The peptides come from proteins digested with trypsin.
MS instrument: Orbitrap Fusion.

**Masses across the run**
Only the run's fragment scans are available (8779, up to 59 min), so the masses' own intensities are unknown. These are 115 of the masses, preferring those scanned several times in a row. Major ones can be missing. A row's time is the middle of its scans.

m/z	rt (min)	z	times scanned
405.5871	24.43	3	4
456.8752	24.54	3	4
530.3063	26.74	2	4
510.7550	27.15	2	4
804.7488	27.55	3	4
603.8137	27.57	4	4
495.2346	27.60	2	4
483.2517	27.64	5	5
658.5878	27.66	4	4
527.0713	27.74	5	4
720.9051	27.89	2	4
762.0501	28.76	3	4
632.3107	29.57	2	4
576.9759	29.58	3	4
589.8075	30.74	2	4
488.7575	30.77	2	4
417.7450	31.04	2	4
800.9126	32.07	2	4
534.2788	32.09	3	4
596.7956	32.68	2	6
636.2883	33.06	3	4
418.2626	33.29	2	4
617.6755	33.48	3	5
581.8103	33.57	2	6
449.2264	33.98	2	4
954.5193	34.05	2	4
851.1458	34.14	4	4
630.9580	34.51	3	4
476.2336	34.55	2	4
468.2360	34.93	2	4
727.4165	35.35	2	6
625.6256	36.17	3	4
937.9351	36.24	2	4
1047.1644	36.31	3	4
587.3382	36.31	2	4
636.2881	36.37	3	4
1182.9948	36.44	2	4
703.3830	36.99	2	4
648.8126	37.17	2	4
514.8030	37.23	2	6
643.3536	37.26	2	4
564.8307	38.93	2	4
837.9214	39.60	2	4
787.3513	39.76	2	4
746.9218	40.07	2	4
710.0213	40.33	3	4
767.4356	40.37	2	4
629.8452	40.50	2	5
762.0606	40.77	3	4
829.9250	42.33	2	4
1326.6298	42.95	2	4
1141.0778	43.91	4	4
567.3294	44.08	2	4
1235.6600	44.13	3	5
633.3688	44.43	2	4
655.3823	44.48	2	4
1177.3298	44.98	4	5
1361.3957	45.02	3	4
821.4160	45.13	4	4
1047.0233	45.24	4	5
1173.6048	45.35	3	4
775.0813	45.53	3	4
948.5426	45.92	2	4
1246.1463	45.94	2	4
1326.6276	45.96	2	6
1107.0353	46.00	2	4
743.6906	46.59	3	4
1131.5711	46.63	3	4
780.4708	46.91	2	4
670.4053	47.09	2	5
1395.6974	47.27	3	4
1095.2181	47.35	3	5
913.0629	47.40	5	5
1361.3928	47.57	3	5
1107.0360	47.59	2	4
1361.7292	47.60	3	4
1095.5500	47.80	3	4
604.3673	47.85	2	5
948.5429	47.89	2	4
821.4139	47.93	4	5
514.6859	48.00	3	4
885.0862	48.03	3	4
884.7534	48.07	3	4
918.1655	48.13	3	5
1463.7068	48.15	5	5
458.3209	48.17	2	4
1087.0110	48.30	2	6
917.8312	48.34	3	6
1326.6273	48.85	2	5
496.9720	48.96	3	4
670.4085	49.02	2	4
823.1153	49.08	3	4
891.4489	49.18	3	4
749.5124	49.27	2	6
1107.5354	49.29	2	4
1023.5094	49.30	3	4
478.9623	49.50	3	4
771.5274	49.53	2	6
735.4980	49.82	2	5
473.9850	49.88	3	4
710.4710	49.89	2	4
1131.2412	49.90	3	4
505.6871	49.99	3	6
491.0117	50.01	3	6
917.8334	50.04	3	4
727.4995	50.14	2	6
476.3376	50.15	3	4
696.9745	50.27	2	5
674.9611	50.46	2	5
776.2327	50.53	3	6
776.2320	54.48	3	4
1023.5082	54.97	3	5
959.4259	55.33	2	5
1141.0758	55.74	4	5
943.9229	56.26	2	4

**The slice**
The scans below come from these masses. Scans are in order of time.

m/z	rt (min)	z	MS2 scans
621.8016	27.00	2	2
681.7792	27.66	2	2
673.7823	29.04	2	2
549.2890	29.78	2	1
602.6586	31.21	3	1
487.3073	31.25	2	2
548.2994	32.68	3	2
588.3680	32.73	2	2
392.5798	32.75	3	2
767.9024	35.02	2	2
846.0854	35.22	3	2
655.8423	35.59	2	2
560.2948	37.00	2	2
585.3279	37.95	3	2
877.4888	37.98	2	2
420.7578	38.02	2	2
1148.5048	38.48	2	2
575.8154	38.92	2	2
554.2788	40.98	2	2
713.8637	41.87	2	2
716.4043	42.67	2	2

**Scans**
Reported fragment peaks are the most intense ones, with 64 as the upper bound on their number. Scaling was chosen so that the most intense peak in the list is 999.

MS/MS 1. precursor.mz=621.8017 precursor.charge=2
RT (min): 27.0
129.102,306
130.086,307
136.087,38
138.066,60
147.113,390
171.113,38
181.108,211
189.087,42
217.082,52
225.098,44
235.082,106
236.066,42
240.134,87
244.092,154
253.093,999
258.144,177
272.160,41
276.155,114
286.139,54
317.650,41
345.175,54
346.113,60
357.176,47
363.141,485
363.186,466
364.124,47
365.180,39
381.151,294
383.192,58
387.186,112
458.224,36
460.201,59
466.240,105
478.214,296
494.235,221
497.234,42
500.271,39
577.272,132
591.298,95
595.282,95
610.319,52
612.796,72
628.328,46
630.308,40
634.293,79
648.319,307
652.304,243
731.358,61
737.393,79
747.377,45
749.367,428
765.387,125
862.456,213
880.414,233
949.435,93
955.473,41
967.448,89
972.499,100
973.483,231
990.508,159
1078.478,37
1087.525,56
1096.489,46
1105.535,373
Labelled peaks:
y(1) 147.113
y(2) 276.155
y(3) 363.186
y(4) 478.214
y(5) 591.298
y(6) 648.319
y(7) 749.367
y(8) 862.456
y(9) 990.508
y(10) 1105.535
b(2) 253.093
b(3) 381.151
b(4) 494.235
b(5) 595.282
b(6) 652.304
b(7) 765.387
b(8) 880.414
b(9) 967.448
b(10) 1096.489
y(1)-H2O 129.102
y(1)-NH3 130.086
y(2)-H2O 258.144
y(3)-H2O 345.175
y(4)-H2O 460.201
y(6)-H2O 630.308
y(7)-H2O 731.358
y(9)-H2O 972.499
y(9)-NH3 973.483
y(10)-H2O 1087.525
b(2)-H2O 235.082
b(3)-H2O 363.141
b(3)-NH3 364.124
b(5)-H2O 577.272
b(6)-H2O 634.293
b(6)-H2O++ 317.650
b(7)-H2O 747.377
b(9)-H2O 949.435
b(10)-H2O 1078.478
a(2) 225.098
a(4) 466.240
a(7) 737.393
prec-H2O++ 612.796
internal GL 171.113
internal SE-CO 189.087
internal SE 217.082
internal DQ 244.092
internal LTG 272.160
internal GLD 286.139
internal DQL 357.176
internal TGLD 387.186
internal DQLT 458.224
Assignment: HDQLTGLDSEK (confidence 99%)

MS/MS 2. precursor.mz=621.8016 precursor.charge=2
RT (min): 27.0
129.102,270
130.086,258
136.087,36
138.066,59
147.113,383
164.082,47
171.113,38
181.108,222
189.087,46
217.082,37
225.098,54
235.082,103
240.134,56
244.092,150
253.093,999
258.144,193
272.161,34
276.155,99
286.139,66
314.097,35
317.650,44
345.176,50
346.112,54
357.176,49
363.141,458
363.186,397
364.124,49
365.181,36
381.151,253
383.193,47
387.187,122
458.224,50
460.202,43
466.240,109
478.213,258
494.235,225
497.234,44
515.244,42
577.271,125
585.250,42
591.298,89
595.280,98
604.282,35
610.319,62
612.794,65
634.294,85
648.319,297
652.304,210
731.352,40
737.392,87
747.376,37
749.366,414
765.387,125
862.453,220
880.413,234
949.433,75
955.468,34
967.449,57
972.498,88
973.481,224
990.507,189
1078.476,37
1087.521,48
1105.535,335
Same precursor as scan 1 and at about the same time. The peaks in common include that scan's y(3), y(4), y(5), y(6), y(7), y(8), y(9) and y(10).
Labelled peaks:
y(1) 147.113
y(2) 276.155
y(3) 363.186
y(4) 478.213
y(5) 591.298
y(6) 648.319
y(7) 749.366
y(8) 862.453
y(9) 990.507
y(10) 1105.535
b(2) 253.093
b(3) 381.151
b(4) 494.235
b(5) 595.280
b(6) 652.304
b(7) 765.387
b(7)++ 383.193
b(8) 880.413
b(9) 967.449
y(1)-H2O 129.102
y(1)-NH3 130.086
y(2)-H2O 258.144
y(3)-H2O 345.176
y(4)-H2O 460.202
y(7)-H2O 731.352
y(9)-H2O 972.498
y(9)-NH3 973.481
y(10)-H2O 1087.521
b(2)-H2O 235.082
b(3)-H2O 363.141
b(3)-NH3 364.124
b(5)-H2O 577.271
b(6)-H2O 634.294
b(6)-H2O++ 317.650
b(7)-H2O 747.376
b(9)-H2O 949.433
b(10)-H2O 1078.476
a(2) 225.098
a(4) 466.240
a(7) 737.392
prec-H2O++ 612.794
internal GL 171.113
internal SE-CO 189.087
internal SE 217.082
internal DQ 244.092
internal LTG 272.161
internal GLD 286.139
internal DQL 357.176
internal TGLD 387.187
internal DQLT 458.224
Assignment: HDQLTGLDSEK (confidence 99%)

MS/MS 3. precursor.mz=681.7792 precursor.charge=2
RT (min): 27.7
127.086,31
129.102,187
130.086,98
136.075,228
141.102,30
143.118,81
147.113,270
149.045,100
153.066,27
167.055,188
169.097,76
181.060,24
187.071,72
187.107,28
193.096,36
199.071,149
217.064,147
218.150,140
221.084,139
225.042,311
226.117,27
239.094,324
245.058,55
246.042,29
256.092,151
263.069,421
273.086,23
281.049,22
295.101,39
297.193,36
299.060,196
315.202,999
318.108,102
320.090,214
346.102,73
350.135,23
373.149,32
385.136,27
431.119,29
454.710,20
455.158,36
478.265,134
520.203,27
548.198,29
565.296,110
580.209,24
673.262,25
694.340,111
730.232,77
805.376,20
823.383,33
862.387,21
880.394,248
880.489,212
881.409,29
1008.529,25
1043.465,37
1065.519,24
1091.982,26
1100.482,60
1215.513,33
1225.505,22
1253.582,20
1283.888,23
Labelled peaks:
y(1) 147.113
y(2) 218.150
y(3) 315.202
y(4) 478.265
y(5) 565.296
y(6) 694.340
y(7) 823.383
y(8) 880.394
y(9) 1043.465
y(10) 1100.482
y(11) 1215.513
b(2) 263.069
b(3) 320.090
y(1)-H2O 129.102
y(1)-NH3 130.086
y(3)-H2O 297.193
y(7)-H2O 805.376
y(8)-H2O 862.387
b(2)-CH4SO 199.071
b(2)-H2O 245.058
b(3)-CH4SO 256.092
prec-NH3++ 673.262
internal PA-CO 141.102
internal PA 169.097
internal GE 187.071
internal YGE 350.135
imm. Y 136.075
Assignment: M[Oxidation]DGYGEESYPAK (confidence 99%)

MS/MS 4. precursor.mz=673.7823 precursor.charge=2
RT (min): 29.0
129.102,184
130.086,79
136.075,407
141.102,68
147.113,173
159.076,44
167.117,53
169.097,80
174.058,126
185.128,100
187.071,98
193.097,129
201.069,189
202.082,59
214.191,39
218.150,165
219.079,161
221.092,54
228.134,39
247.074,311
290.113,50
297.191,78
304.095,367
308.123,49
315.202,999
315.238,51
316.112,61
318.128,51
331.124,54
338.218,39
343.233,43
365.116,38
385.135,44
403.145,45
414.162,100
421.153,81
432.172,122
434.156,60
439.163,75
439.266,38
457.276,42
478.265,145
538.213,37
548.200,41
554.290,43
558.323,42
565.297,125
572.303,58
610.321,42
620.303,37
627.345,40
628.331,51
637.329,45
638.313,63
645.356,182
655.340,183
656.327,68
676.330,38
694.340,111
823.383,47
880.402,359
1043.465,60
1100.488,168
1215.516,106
Compared with scan 3, this peptide measures about 15.99 Da lighter. The peaks in common include scan 3's y(4), y(5), y(6), y(7), y(8), y(9), y(10) and y(11). Moved by the same mass: that scan's b(2) to 247.074, b(3) to 304.095.
Labelled peaks:
y(1) 147.113
y(2) 218.150
y(3) 315.202
y(4) 478.265
y(5) 565.297
y(6) 694.340
y(7) 823.383
y(8) 880.402
y(9) 1043.465
y(10) 1100.488
y(11) 1215.516
b(2) 247.074
b(3) 304.095
y(1)-H2O 129.102
y(1)-NH3 130.086
y(3)-H2O 297.191
y(6)-H2O 676.330
a(2) 219.079
internal PA-CO 141.102
internal GE-CO 159.076
internal PA 169.097
internal GE 187.071
internal GY-CO 193.097
internal GY 221.092
internal GEE 316.112
internal GEES 403.145
imm. Y 136.075
Assignment: MDGYGEESYPAK (confidence 99%)

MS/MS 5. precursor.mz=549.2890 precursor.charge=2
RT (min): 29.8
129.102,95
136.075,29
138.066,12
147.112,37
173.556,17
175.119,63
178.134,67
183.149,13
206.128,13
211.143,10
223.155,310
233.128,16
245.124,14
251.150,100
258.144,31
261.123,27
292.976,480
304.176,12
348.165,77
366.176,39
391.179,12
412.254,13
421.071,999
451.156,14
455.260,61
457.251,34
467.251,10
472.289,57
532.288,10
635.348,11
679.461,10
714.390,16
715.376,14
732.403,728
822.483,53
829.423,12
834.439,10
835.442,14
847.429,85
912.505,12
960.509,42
Labelled peaks:
y(1) 175.119
y(4) 472.289
y(5) 635.348
y(6) 732.403
y(7) 847.429
y(8) 960.509
b(2) 251.150
b(3) 366.176
y(2)-NH3 245.124
y(4)-NH3 455.260
y(6)-H2O 714.390
y(6)-NH3 715.376
y(7)-H2O 829.423
b(3)-H2O 348.165
a(2) 223.155
internal PL-CO 183.149
internal PL 211.143
internal PY-CO 233.128
internal PY 261.123
imm. Y 136.075
Assignment: HIDPYPLSR (confidence 99%)

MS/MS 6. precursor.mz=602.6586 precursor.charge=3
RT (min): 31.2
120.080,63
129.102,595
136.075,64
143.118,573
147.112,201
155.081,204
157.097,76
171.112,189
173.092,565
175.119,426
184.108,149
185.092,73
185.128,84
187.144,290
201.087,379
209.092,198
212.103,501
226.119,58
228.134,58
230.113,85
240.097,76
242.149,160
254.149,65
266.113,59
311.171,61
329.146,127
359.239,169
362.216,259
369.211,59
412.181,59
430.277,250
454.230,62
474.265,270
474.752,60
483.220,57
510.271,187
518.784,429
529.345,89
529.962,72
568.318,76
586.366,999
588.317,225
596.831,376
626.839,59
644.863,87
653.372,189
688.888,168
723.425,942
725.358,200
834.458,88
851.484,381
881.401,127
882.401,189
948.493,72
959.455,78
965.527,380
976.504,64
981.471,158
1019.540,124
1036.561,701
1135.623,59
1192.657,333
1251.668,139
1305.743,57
Labelled peaks:
y(1) 175.119
y(3) 359.239
y(4) 430.277
y(5) 529.345
y(6) 586.366
y(7) 723.425
y(7)++ 362.216
y(8) 851.484
y(9) 965.527
y(10) 1036.561
y(10)++ 518.784
y(11) 1135.623
y(11)++ 568.318
y(12) 1192.657
y(12)++ 596.831
y(13) 1305.743
y(13)++ 653.372
y(14)++ 688.888
b(2) 201.087
b(3) 329.146
y(8)-NH3 834.458
y(9)-NH3 948.493
y(9)-NH3++ 474.752
y(10)-NH3 1019.540
y(10)-NH3++ 510.271
y(12)-NH3++ 588.317
y(13)-NH3++ 644.863
b(4)-H2O 412.181
b(5)-H2O 483.220
a(2) 173.092
internal GV-CO 129.102
internal LG-CO 143.118
internal GV 157.097
internal LG 171.112
internal AL 185.128
internal QT-H2O 212.103
internal GVA 228.134
internal QT 230.113
internal ALG 242.149
Assignment: AEQTALGVANQHGVAALR (confidence 99%)

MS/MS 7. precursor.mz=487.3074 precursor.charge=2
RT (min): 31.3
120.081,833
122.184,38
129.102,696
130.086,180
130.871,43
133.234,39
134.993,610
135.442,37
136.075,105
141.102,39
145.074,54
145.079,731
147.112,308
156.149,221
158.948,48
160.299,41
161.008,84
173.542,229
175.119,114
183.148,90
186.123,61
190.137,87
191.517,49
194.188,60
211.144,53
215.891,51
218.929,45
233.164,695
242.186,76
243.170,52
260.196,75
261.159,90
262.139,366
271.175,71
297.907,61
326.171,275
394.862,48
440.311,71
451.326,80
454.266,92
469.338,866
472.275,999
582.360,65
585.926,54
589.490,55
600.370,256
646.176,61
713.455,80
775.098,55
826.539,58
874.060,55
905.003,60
Labelled peaks:
y(1) 147.112
y(2) 262.139
y(4) 472.275
y(5) 600.370
y(6) 713.455
y(7) 826.539
b(2) 261.159
y(1)-H2O 129.102
y(1)-NH3 130.086
y(4)-H2O 454.266
b(5)-NH3 582.360
a(2) 233.164
internal PI-CO 183.148
internal PI 211.144
internal IK 242.186
internal PID 326.171
imm. F 120.081
Assignment: FIIKPIDK (confidence 95%)

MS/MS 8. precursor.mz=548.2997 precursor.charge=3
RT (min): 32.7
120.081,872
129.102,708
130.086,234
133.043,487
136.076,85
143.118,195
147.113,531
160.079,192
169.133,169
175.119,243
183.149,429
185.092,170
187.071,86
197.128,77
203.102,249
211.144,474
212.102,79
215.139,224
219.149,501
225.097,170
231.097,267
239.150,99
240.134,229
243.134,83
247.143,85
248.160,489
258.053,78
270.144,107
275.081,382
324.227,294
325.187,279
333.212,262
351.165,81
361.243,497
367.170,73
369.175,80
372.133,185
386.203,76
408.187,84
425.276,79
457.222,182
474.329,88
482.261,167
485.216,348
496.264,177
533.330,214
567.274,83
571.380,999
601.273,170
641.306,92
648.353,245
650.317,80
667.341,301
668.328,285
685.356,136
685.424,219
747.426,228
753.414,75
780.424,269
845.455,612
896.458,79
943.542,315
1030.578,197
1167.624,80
Labelled peaks:
y(1) 147.113
y(2) 248.160
y(3) 361.243
y(4) 474.329
y(5) 571.380
y(6) 685.424
y(7) 845.455
b(3) 386.203
b(6) 685.356
y(1)-H2O 129.102
y(1)-NH3 130.086
b(2)-H2O 239.150
b(2)-NH3 240.134
b(2)-H2O++ 120.081
b(3)-NH3 369.175
b(3)-NH3++ 185.092
b(4)-NH3 482.261
b(6)-H2O 667.341
b(6)-NH3 668.328
b(7)-H2O 780.424
internal PI-CO 183.149
internal EG 187.071
internal IT-H2O 197.128
internal PI 211.144
internal NP 212.102
internal IT 215.139
internal EL 243.134
internal C[Carbamidomethyl]N 275.081
internal PII 324.227
internal NPI 325.187
internal C[Carbamidomethyl]NP 372.133
internal PIIT 425.276
internal IC[Carbamidomethyl]NP 485.216
imm. C(cam) 133.043
Assignment: QKELEGIC[Carbamidomethyl]NPIITK (confidence 99%)

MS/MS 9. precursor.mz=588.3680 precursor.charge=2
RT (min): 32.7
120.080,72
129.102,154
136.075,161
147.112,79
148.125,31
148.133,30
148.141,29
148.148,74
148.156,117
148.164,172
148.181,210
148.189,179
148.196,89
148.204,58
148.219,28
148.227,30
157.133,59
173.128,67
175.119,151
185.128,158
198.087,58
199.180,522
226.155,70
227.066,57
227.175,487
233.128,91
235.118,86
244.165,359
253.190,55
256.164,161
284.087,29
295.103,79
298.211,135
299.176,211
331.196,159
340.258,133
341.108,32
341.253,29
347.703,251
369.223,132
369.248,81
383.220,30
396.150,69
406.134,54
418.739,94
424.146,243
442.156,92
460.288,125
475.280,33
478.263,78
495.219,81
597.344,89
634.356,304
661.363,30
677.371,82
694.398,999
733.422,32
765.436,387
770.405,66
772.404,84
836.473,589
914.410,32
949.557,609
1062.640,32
Labelled peaks:
y(1) 175.119
y(4) 460.288
y(5) 597.344
y(5)++ 299.176
y(6) 694.398
y(6)++ 347.703
y(7) 765.436
y(7)++ 383.220
y(8) 836.473
y(8)++ 418.739
y(9) 949.557
y(9)++ 475.280
y(10) 1062.640
b(2) 227.175
b(3) 340.258
y(6)-NH3 677.371
a(2) 199.180
internal LA-CO 157.133
internal LA 185.128
internal PH 235.118
internal LAA 256.164
internal LLA 298.211
internal LLAA 369.248
Assignment: LLLAAPHATLR (confidence 99%)

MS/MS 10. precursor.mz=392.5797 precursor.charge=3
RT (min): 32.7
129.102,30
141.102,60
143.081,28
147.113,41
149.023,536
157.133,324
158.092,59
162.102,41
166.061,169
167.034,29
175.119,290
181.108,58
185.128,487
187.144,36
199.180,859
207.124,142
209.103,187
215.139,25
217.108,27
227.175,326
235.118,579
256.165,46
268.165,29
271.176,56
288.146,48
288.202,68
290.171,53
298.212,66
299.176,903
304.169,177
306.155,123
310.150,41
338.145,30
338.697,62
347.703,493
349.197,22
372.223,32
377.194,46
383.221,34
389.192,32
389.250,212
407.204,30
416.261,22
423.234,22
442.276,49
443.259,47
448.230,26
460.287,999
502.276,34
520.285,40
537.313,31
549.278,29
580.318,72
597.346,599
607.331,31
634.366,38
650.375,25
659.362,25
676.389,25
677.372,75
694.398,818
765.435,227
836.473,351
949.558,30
The same neutral mass as scan 9, in a different charge state and at about the same time. Shared peaks include that scan's y(5), y(5)++, y(6), y(6)++, y(7), y(7)++, y(8) and y(9).
Labelled peaks:
y(1) 175.119
y(2) 288.202
y(3) 389.250
y(4) 460.287
y(5) 597.346
y(5)++ 299.176
y(6) 694.398
y(6)++ 347.703
y(7) 765.435
y(7)++ 383.221
y(8) 836.473
y(9) 949.558
b(2) 227.175
y(1)-NH3 158.092
y(2)-NH3 271.176
y(3)-NH3 372.223
y(4)-H2O 442.276
y(4)-NH3 443.259
y(5)-NH3 580.318
y(5)-H2O++ 290.171
y(6)-H2O 676.389
y(6)-NH3 677.372
y(6)-H2O++ 338.697
a(2) 199.180
internal AA 143.081
internal LA-CO 157.133
internal HA-CO 181.108
internal LA 185.128
internal TL-CO 187.144
internal PH-CO 207.124
internal HA 209.103
internal TL 215.139
internal PH 235.118
internal LAA 256.165
internal LLA 298.212
internal APH 306.155
internal HAT 310.150
internal AAPH 377.194
internal PHAT 407.204
internal HATL 423.234
internal PHATL 520.285
Assignment: LLLAAPHATLR (confidence 99%)

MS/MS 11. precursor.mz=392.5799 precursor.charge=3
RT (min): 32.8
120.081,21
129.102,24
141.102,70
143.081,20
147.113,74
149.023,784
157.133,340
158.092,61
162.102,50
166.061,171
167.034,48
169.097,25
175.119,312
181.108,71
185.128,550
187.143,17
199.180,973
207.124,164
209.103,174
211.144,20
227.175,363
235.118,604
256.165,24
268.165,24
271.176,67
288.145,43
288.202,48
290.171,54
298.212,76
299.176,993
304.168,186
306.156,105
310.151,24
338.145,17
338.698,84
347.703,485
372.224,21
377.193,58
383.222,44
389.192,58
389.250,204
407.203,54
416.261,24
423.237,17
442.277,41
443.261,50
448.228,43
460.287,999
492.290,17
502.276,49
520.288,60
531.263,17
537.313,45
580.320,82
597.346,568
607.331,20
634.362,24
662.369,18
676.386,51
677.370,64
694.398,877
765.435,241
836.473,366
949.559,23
The same precursor as scan 10 and at about the same time. The peaks in common include that scan's y(5), y(5)++, y(6), y(6)++, y(7), y(7)++, y(8) and y(9).
Labelled peaks:
y(1) 175.119
y(2) 288.202
y(3) 389.250
y(4) 460.287
y(5) 597.346
y(5)++ 299.176
y(6) 694.398
y(6)++ 347.703
y(7) 765.435
y(7)++ 383.222
y(8) 836.473
y(9) 949.559
b(2) 227.175
y(1)-NH3 158.092
y(2)-NH3 271.176
y(3)-NH3 372.224
y(4)-H2O 442.277
y(4)-NH3 443.261
y(5)-NH3 580.320
y(5)-H2O++ 290.171
y(6)-H2O 676.386
y(6)-NH3 677.370
y(6)-H2O++ 338.698
a(2) 199.180
internal AP-CO 141.102
internal AA 143.081
internal LA-CO 157.133
internal AP 169.097
internal HA-CO 181.108
internal LA 185.128
internal PH-CO 207.124
internal HA 209.103
internal PH 235.118
internal LAA 256.165
internal LLA 298.212
internal APH 306.156
internal HAT 310.151
internal AAPH 377.193
internal PHAT 407.203
internal HATL 423.237
internal PHATL 520.288
Assignment: LLLAAPHATLR (confidence 99%)

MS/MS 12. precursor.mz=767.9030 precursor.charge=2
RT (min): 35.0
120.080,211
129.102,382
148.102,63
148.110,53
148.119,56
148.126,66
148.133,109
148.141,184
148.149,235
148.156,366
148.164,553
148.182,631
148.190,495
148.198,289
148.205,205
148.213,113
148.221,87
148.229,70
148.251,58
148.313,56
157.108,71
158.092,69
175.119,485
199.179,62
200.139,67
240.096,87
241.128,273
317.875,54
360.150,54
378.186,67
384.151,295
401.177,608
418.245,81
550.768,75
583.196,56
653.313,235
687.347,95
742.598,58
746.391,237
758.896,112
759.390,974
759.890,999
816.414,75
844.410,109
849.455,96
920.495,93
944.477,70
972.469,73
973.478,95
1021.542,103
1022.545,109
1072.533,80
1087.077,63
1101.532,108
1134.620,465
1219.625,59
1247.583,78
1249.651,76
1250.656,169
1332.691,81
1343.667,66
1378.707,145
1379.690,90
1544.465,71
Labelled peaks:
y(1) 175.119
y(7) 849.455
y(8) 920.495
y(9) 1021.542
y(10) 1134.620
y(11) 1249.651
y(12) 1378.707
b(3) 401.177
b(8) 844.410
b(9) 972.469
b(10)++ 550.768
b(11) 1247.583
y(1)-H2O 157.108
y(1)-NH3 158.092
y(3)-NH3 418.245
b(3)-NH3 384.151
b(7)-H2O++ 378.186
b(12)-NH3 1343.667
a(8) 816.414
a(9) 944.477
prec-H2O++ 758.896
prec-NH3++ 759.390
imm. F 120.080
prec-NH3++ M+1 759.890
y(9) M+1 1022.545
Assignment: REDLTASAQQFLR (confidence 99%)

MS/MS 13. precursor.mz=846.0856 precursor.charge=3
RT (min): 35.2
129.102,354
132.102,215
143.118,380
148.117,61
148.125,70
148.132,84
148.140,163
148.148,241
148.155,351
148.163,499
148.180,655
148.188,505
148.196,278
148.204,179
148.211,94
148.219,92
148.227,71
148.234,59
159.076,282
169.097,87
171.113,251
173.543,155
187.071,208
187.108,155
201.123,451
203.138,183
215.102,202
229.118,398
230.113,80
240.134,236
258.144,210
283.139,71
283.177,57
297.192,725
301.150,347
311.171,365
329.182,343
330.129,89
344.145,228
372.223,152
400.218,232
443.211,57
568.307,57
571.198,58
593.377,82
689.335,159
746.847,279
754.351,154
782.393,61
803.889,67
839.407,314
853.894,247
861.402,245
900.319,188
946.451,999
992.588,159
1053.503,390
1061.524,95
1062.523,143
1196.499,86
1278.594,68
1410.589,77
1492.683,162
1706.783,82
Labelled peaks:
y(1) 132.102
y(2) 203.138
b(2) 171.113
b(3) 258.144
b(4) 329.182
b(5) 400.218
b(7) 568.307
b(11) 992.588
b(17)++ 839.407
b(19)++ 946.451
b(21)++ 1053.503
b(3)-H2O 240.134
b(4)-H2O 311.171
a(2) 143.118
a(5) 372.223
internal SAA 230.113
internal PAK 297.192
internal DDV 330.129
internal DID 344.145
internal DVDI 443.211
internal PQDDD 571.198
internal PAKPAK 593.377
Assignment: AVSAAPAKPAKPQDDDDVDVDIDAI (confidence 90%)

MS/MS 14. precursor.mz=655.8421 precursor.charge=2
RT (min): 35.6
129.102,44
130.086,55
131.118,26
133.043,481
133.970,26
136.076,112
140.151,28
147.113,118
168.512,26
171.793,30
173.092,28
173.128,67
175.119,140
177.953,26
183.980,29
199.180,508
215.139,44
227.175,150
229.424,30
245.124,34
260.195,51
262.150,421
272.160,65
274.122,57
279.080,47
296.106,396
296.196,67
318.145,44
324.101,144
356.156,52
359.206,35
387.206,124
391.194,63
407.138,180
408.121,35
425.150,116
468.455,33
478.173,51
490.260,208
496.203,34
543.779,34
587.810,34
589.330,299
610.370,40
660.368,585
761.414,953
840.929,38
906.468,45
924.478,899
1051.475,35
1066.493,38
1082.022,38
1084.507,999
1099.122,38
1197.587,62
Labelled peaks:
y(1) 175.119
y(2) 262.150
y(3) 391.194
y(4) 490.260
y(5) 589.330
y(6) 660.368
y(7) 761.414
y(8) 924.478
y(9) 1084.507
y(10) 1197.587
b(2) 227.175
b(3) 387.206
y(2)-NH3 245.124
y(8)-H2O 906.468
y(9)-H2O 1066.493
a(2) 199.180
a(3) 359.206
internal TA 173.092
internal TAV 272.160
internal LC[Carbamidomethyl] 274.122
internal C[Carbamidomethyl]Y-CO 296.106
internal C[Carbamidomethyl]Y 324.101
internal C[Carbamidomethyl]YT-H2O 407.138
internal C[Carbamidomethyl]YT 425.150
imm. C(cam) 133.043
imm. Y 136.076
Assignment: LLC[Carbamidomethyl]YTAVVESR (confidence 99%)

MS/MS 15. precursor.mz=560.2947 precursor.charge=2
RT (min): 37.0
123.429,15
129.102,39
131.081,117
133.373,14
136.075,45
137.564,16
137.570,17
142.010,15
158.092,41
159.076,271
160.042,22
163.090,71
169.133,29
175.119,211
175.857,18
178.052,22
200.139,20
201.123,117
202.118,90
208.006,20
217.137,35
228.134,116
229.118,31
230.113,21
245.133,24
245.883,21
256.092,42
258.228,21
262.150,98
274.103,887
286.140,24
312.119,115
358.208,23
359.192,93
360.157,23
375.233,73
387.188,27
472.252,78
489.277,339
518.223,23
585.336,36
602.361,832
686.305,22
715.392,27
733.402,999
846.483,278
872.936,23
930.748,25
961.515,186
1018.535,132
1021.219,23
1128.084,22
Labelled peaks:
y(1) 175.119
y(2) 262.150
y(3) 375.233
y(4) 489.277
y(5) 602.361
y(6) 733.402
y(7) 846.483
y(8) 961.515
y(9) 1018.535
b(2) 159.076
b(3) 274.103
b(4) 387.188
b(5) 518.223
y(1)-NH3 158.092
y(3)-NH3 358.208
y(4)-NH3 472.252
y(5)-NH3 585.336
y(6)-H2O 715.392
b(3)-H2O 256.092
a(2) 131.081
a(4) 359.192
internal LN-CO 200.139
internal LS 201.123
internal LM-CO 217.137
internal LN 228.134
internal DL 229.118
internal LM 245.133
internal GDL 286.140
internal DLM 360.157
Assignment: TGDLMLNLSR (confidence 99%)

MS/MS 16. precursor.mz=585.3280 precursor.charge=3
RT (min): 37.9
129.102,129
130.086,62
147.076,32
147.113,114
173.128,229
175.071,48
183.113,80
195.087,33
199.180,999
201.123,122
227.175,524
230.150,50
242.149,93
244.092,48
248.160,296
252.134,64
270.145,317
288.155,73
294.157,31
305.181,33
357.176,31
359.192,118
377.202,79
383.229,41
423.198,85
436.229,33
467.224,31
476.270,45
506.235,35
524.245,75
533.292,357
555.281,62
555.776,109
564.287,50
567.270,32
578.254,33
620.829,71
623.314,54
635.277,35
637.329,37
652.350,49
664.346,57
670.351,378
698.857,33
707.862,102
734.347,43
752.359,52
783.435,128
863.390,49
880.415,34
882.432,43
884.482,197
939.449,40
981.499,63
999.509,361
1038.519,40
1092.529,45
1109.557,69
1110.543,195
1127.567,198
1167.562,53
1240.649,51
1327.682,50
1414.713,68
Labelled peaks:
y(1) 147.113
y(2) 248.160
y(3) 377.202
y(4) 476.270
y(5) 533.292
y(6) 670.351
y(7) 783.435
y(8) 884.482
y(9) 999.509
y(10) 1127.567
y(10)++ 564.287
y(11) 1240.649
y(11)++ 620.829
y(12) 1327.682
y(12)++ 664.346
y(13) 1414.713
y(13)++ 707.862
b(2) 227.175
y(1)-H2O 129.102
y(1)-NH3 130.086
y(2)-H2O 230.150
y(3)-H2O 359.192
y(9)-H2O 981.499
y(10)-H2O 1109.557
y(10)-NH3 1110.543
y(10)-H2O++ 555.281
y(10)-NH3++ 555.776
y(13)-H2O++ 698.857
a(2) 199.180
internal SS-CO 147.076
internal IS-CO 173.128
internal SS 175.071
internal IS-H2O 183.113
internal HG 195.087
internal IS 201.123
internal LQ 242.149
internal QD 244.092
internal ISS-H2O 270.145
internal ISS 288.155
internal HGV 294.157
internal LQD 357.176
internal HGVE 423.198
internal DTLH 467.224
Assignment: ILISSLQDTLHGVETK (confidence 99%)

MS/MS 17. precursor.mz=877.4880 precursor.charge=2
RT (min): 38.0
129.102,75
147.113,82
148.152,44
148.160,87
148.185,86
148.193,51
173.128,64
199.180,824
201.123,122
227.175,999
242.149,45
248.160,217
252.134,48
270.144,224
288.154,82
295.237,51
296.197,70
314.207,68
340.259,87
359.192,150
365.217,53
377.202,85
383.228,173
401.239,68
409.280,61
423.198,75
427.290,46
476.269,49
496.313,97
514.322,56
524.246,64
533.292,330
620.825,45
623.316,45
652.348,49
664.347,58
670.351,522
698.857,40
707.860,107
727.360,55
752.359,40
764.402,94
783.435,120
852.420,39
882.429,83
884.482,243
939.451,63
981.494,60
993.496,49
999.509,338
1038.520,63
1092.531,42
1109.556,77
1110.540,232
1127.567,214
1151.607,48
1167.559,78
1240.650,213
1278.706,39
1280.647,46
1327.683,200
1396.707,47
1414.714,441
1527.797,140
Same neutral mass as scan 16, at another charge and at about the same time. Shared peaks include that scan's y(9), y(10), y(11), y(11)++, y(12), y(12)++, y(13) and y(13)++.
Labelled peaks:
y(1) 147.113
y(2) 248.160
y(3) 377.202
y(4) 476.269
y(5) 533.292
y(6) 670.351
y(7) 783.435
y(8) 884.482
y(9) 999.509
y(10) 1127.567
y(11) 1240.650
y(11)++ 620.825
y(12) 1327.683
y(12)++ 664.347
y(13) 1414.714
y(13)++ 707.860
y(14) 1527.797
y(14)++ 764.402
b(2) 227.175
b(3) 340.259
b(4) 427.290
b(5) 514.322
b(12) 1278.706
y(1)-H2O 129.102
y(3)-H2O 359.192
y(9)-H2O 981.494
y(10)-H2O 1109.556
y(10)-NH3 1110.540
y(13)-H2O 1396.707
y(13)-H2O++ 698.857
b(4)-H2O 409.280
b(5)-H2O 496.313
a(2) 199.180
internal IS-CO 173.128
internal IS 201.123
internal LQ 242.149
internal ISS-H2O 270.144
internal ISS 288.154
internal LIS-H2O 296.197
internal LIS 314.207
internal LISS 401.239
internal HGVE 423.198
Assignment: ILISSLQDTLHGVETK (confidence 99%)

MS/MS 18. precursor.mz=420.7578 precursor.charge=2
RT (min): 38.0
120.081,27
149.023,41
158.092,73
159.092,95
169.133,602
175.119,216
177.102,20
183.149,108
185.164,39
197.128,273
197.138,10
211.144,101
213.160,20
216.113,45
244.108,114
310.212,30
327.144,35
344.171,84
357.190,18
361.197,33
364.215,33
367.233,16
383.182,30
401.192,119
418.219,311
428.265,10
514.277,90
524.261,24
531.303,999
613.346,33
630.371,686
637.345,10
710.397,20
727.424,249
Labelled peaks:
y(1) 175.119
y(2) 361.197
y(3) 418.219
y(4) 531.303
y(5) 630.371
y(6) 727.424
y(6)++ 364.215
b(2) 211.144
b(3) 310.212
y(1)-NH3 158.092
y(2)-NH3 344.171
y(3)-NH3 401.192
y(4)-NH3 514.277
y(5)-NH3 613.346
y(6)-NH3 710.397
a(2) 183.149
internal PV-CO 169.133
internal VI-CO 185.164
internal PV 197.128
internal VI 213.160
internal GW-CO 216.113
internal GW 244.108
internal IGW 357.190
internal PVIG 367.233
imm. W 159.092
Assignment: LPVIGWR (confidence 99%)

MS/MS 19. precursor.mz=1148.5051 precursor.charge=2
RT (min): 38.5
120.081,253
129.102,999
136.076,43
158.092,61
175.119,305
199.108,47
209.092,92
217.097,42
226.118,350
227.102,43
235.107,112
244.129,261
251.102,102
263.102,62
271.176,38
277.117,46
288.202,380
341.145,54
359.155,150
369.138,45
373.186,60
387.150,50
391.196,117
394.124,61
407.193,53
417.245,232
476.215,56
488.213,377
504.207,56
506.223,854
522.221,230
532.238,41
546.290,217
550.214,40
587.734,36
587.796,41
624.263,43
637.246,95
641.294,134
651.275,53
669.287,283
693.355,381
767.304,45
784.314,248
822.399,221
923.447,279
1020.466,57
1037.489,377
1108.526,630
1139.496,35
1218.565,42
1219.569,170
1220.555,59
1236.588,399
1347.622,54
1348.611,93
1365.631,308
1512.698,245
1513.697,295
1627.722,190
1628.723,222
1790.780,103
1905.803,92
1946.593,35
Labelled peaks:
y(1) 175.119
y(2) 288.202
y(3) 417.245
y(4) 546.290
y(5) 693.355
y(6) 822.399
y(7) 923.447
y(8) 1037.489
y(9) 1108.526
y(10) 1236.588
y(11) 1365.631
y(12) 1512.698
y(13) 1627.722
y(14) 1790.780
y(15) 1905.803
b(2) 263.102
b(3) 391.196
b(4) 506.223
b(5) 669.287
b(6) 784.314
y(1)-NH3 158.092
y(2)-NH3 271.176
y(8)-NH3 1020.466
y(10)-H2O 1218.565
y(11)-H2O 1347.622
y(11)-NH3 1348.611
b(3)-H2O 373.186
b(4)-H2O 488.213
b(5)-H2O 651.275
a(2) 235.107
a(5) 641.294
prec-H2O++ 1139.496
internal DK 244.129
internal FE 277.117
internal DKD 359.155
internal DYD 394.124
internal KDY 407.193
internal FEQA 476.215
internal DKDY 522.221
imm. F 120.081
imm. Y 136.076
y(12) M+1 1513.697
y(13) M+1 1628.723
Assignment: FDKDYDFEQANTEFEELR (confidence 99%)

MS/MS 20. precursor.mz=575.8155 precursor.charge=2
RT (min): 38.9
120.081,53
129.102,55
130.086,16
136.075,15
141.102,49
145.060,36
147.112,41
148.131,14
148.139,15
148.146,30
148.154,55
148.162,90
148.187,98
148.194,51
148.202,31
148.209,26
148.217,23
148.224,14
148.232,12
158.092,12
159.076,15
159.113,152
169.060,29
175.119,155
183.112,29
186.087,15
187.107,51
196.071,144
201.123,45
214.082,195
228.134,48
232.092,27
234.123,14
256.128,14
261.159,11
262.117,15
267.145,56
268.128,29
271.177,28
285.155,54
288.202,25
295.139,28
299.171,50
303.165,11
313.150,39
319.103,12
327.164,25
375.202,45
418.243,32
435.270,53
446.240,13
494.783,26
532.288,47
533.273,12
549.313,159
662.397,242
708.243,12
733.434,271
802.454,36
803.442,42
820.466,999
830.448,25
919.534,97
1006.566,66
Labelled peaks:
y(1) 175.119
y(2) 288.202
y(3) 435.270
y(4) 549.313
y(5) 662.397
y(6) 733.434
y(7) 820.466
y(8) 919.534
y(9) 1006.566
b(2) 145.060
b(3) 232.092
y(1)-NH3 158.092
y(2)-NH3 271.177
y(3)-NH3 418.243
y(4)-NH3 532.288
y(7)-H2O 802.454
y(7)-NH3 803.442
y(9)-H2O++ 494.783
b(3)-H2O 214.082
b(4)-H2O 313.150
internal SA 159.076
internal SV-CO 159.113
internal SV 187.107
internal LN 228.134
internal NF-CO 234.123
internal FL 261.159
internal NF 262.117
internal ALN 299.171
internal LNF 375.202
internal ALNF 446.240
imm. F 120.081
Assignment: GSSVSALNFLR (confidence 99%)

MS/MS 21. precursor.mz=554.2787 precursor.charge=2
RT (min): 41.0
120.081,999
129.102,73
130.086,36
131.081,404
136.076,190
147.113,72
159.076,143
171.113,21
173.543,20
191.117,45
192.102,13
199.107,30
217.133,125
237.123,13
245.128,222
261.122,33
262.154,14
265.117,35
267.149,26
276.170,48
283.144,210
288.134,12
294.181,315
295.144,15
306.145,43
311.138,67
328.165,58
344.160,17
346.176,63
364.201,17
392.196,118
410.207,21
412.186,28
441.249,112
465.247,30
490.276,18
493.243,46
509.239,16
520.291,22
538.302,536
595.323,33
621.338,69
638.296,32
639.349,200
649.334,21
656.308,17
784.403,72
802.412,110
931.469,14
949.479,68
Labelled peaks:
y(1) 147.113
y(2) 294.181
y(3) 441.249
y(4) 538.302
y(5) 639.349
y(6) 802.412
y(7) 949.479
b(2) 159.076
b(3) 306.145
y(1)-H2O 129.102
y(1)-NH3 130.086
y(2)-H2O 276.170
y(4)-H2O 520.291
y(5)-H2O 621.338
y(6)-H2O 784.403
y(7)-H2O 931.469
b(3)-H2O 288.134
a(2) 131.081
internal TP-CO 171.113
internal TP 199.107
internal PF-CO 217.133
internal YT-CO 237.123
internal PF 245.128
internal YT 265.117
internal FF-CO 267.149
internal FY-CO 283.144
internal FF 295.144
internal FY 311.138
internal TPF-H2O 328.165
internal TPF 346.176
internal PFF 392.196
internal FYT 412.186
internal TPFF 493.243
internal FYTP 509.239
imm. F 120.081
imm. Y 136.076
Assignment: SAFYTPFFK (confidence 99%)

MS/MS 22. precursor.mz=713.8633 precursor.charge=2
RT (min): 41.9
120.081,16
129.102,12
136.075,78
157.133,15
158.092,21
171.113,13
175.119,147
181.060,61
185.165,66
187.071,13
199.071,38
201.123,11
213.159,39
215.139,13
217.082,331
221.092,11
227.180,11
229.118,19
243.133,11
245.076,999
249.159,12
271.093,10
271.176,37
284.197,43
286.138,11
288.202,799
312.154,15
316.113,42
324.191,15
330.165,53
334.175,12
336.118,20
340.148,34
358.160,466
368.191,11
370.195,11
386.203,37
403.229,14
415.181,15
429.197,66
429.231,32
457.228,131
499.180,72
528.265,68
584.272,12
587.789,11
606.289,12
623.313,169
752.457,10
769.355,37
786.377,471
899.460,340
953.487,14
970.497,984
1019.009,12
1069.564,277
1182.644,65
Labelled peaks:
y(1) 175.119
y(2) 288.202
y(3) 403.229
y(5) 623.313
y(6) 786.377
y(7) 899.460
y(8) 970.497
y(9) 1069.564
y(10) 1182.644
b(2) 245.076
b(3) 358.160
b(4) 457.228
b(5) 528.265
y(1)-NH3 158.092
y(2)-NH3 271.176
y(3)-NH3 386.203
y(5)-NH3 606.289
y(6)-NH3 769.355
b(3)-H2O 340.148
a(2) 217.082
a(3) 330.165
a(4) 429.231
internal VA 171.113
internal LV-CO 185.165
internal DI-CO 201.123
internal LV 213.159
internal EL-CO 215.139
internal YG 221.092
internal DI 229.118
internal EL 243.133
internal LVA 284.197
internal IYG 334.175
internal GYD 336.118
internal YGYD 499.180
imm. Y 136.075
Assignment: DELVAIYGYDIR (confidence 99%)

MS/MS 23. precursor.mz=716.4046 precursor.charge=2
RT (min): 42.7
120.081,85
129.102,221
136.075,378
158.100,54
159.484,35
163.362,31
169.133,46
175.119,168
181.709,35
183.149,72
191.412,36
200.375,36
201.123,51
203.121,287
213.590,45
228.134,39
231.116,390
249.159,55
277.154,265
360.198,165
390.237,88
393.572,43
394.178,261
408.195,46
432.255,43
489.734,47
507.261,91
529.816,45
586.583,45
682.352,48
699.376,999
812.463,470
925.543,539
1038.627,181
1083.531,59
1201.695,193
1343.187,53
Labelled peaks:
y(1) 175.119
y(4) 360.198
y(7) 699.376
y(8) 812.463
y(9) 925.543
y(10) 1038.627
y(11) 1201.695
b(2) 231.116
b(3) 394.178
b(4) 507.261
y(7)-NH3 682.352
a(2) 203.121
internal YL-CO 249.159
internal YL 277.154
internal YLL 390.237
imm. Y 136.075
Assignment: MVYLLLPLEGAGR (confidence 99%)

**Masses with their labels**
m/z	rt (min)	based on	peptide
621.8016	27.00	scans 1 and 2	HDQLTGLDSEK
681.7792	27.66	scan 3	M[Oxidation]DGYGEESYPAK
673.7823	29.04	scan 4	MDGYGEESYPAK
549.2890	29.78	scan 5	HIDPYPLSR
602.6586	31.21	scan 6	AEQTALGVANQHGVAALR
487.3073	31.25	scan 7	FIIKPIDK
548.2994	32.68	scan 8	QKELEGIC[Carbamidomethyl]NPIITK
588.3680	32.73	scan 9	LLLAAPHATLR
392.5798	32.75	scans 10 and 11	LLLAAPHATLR
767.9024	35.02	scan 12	REDLTASAQQFLR
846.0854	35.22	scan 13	AVSAAPAKPAKPQDDDDVDVDIDAI
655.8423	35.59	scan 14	LLC[Carbamidomethyl]YTAVVESR
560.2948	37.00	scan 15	TGDLMLNLSR
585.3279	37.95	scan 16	ILISSLQDTLHGVETK
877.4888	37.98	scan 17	ILISSLQDTLHGVETK
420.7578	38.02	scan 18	LPVIGWR
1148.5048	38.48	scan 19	FDKDYDFEQANTEFEELR
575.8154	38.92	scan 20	GSSVSALNFLR
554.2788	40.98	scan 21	SAFYTPFFK
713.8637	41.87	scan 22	DELVAIYGYDIR
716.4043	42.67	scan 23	MVYLLLPLEGAGR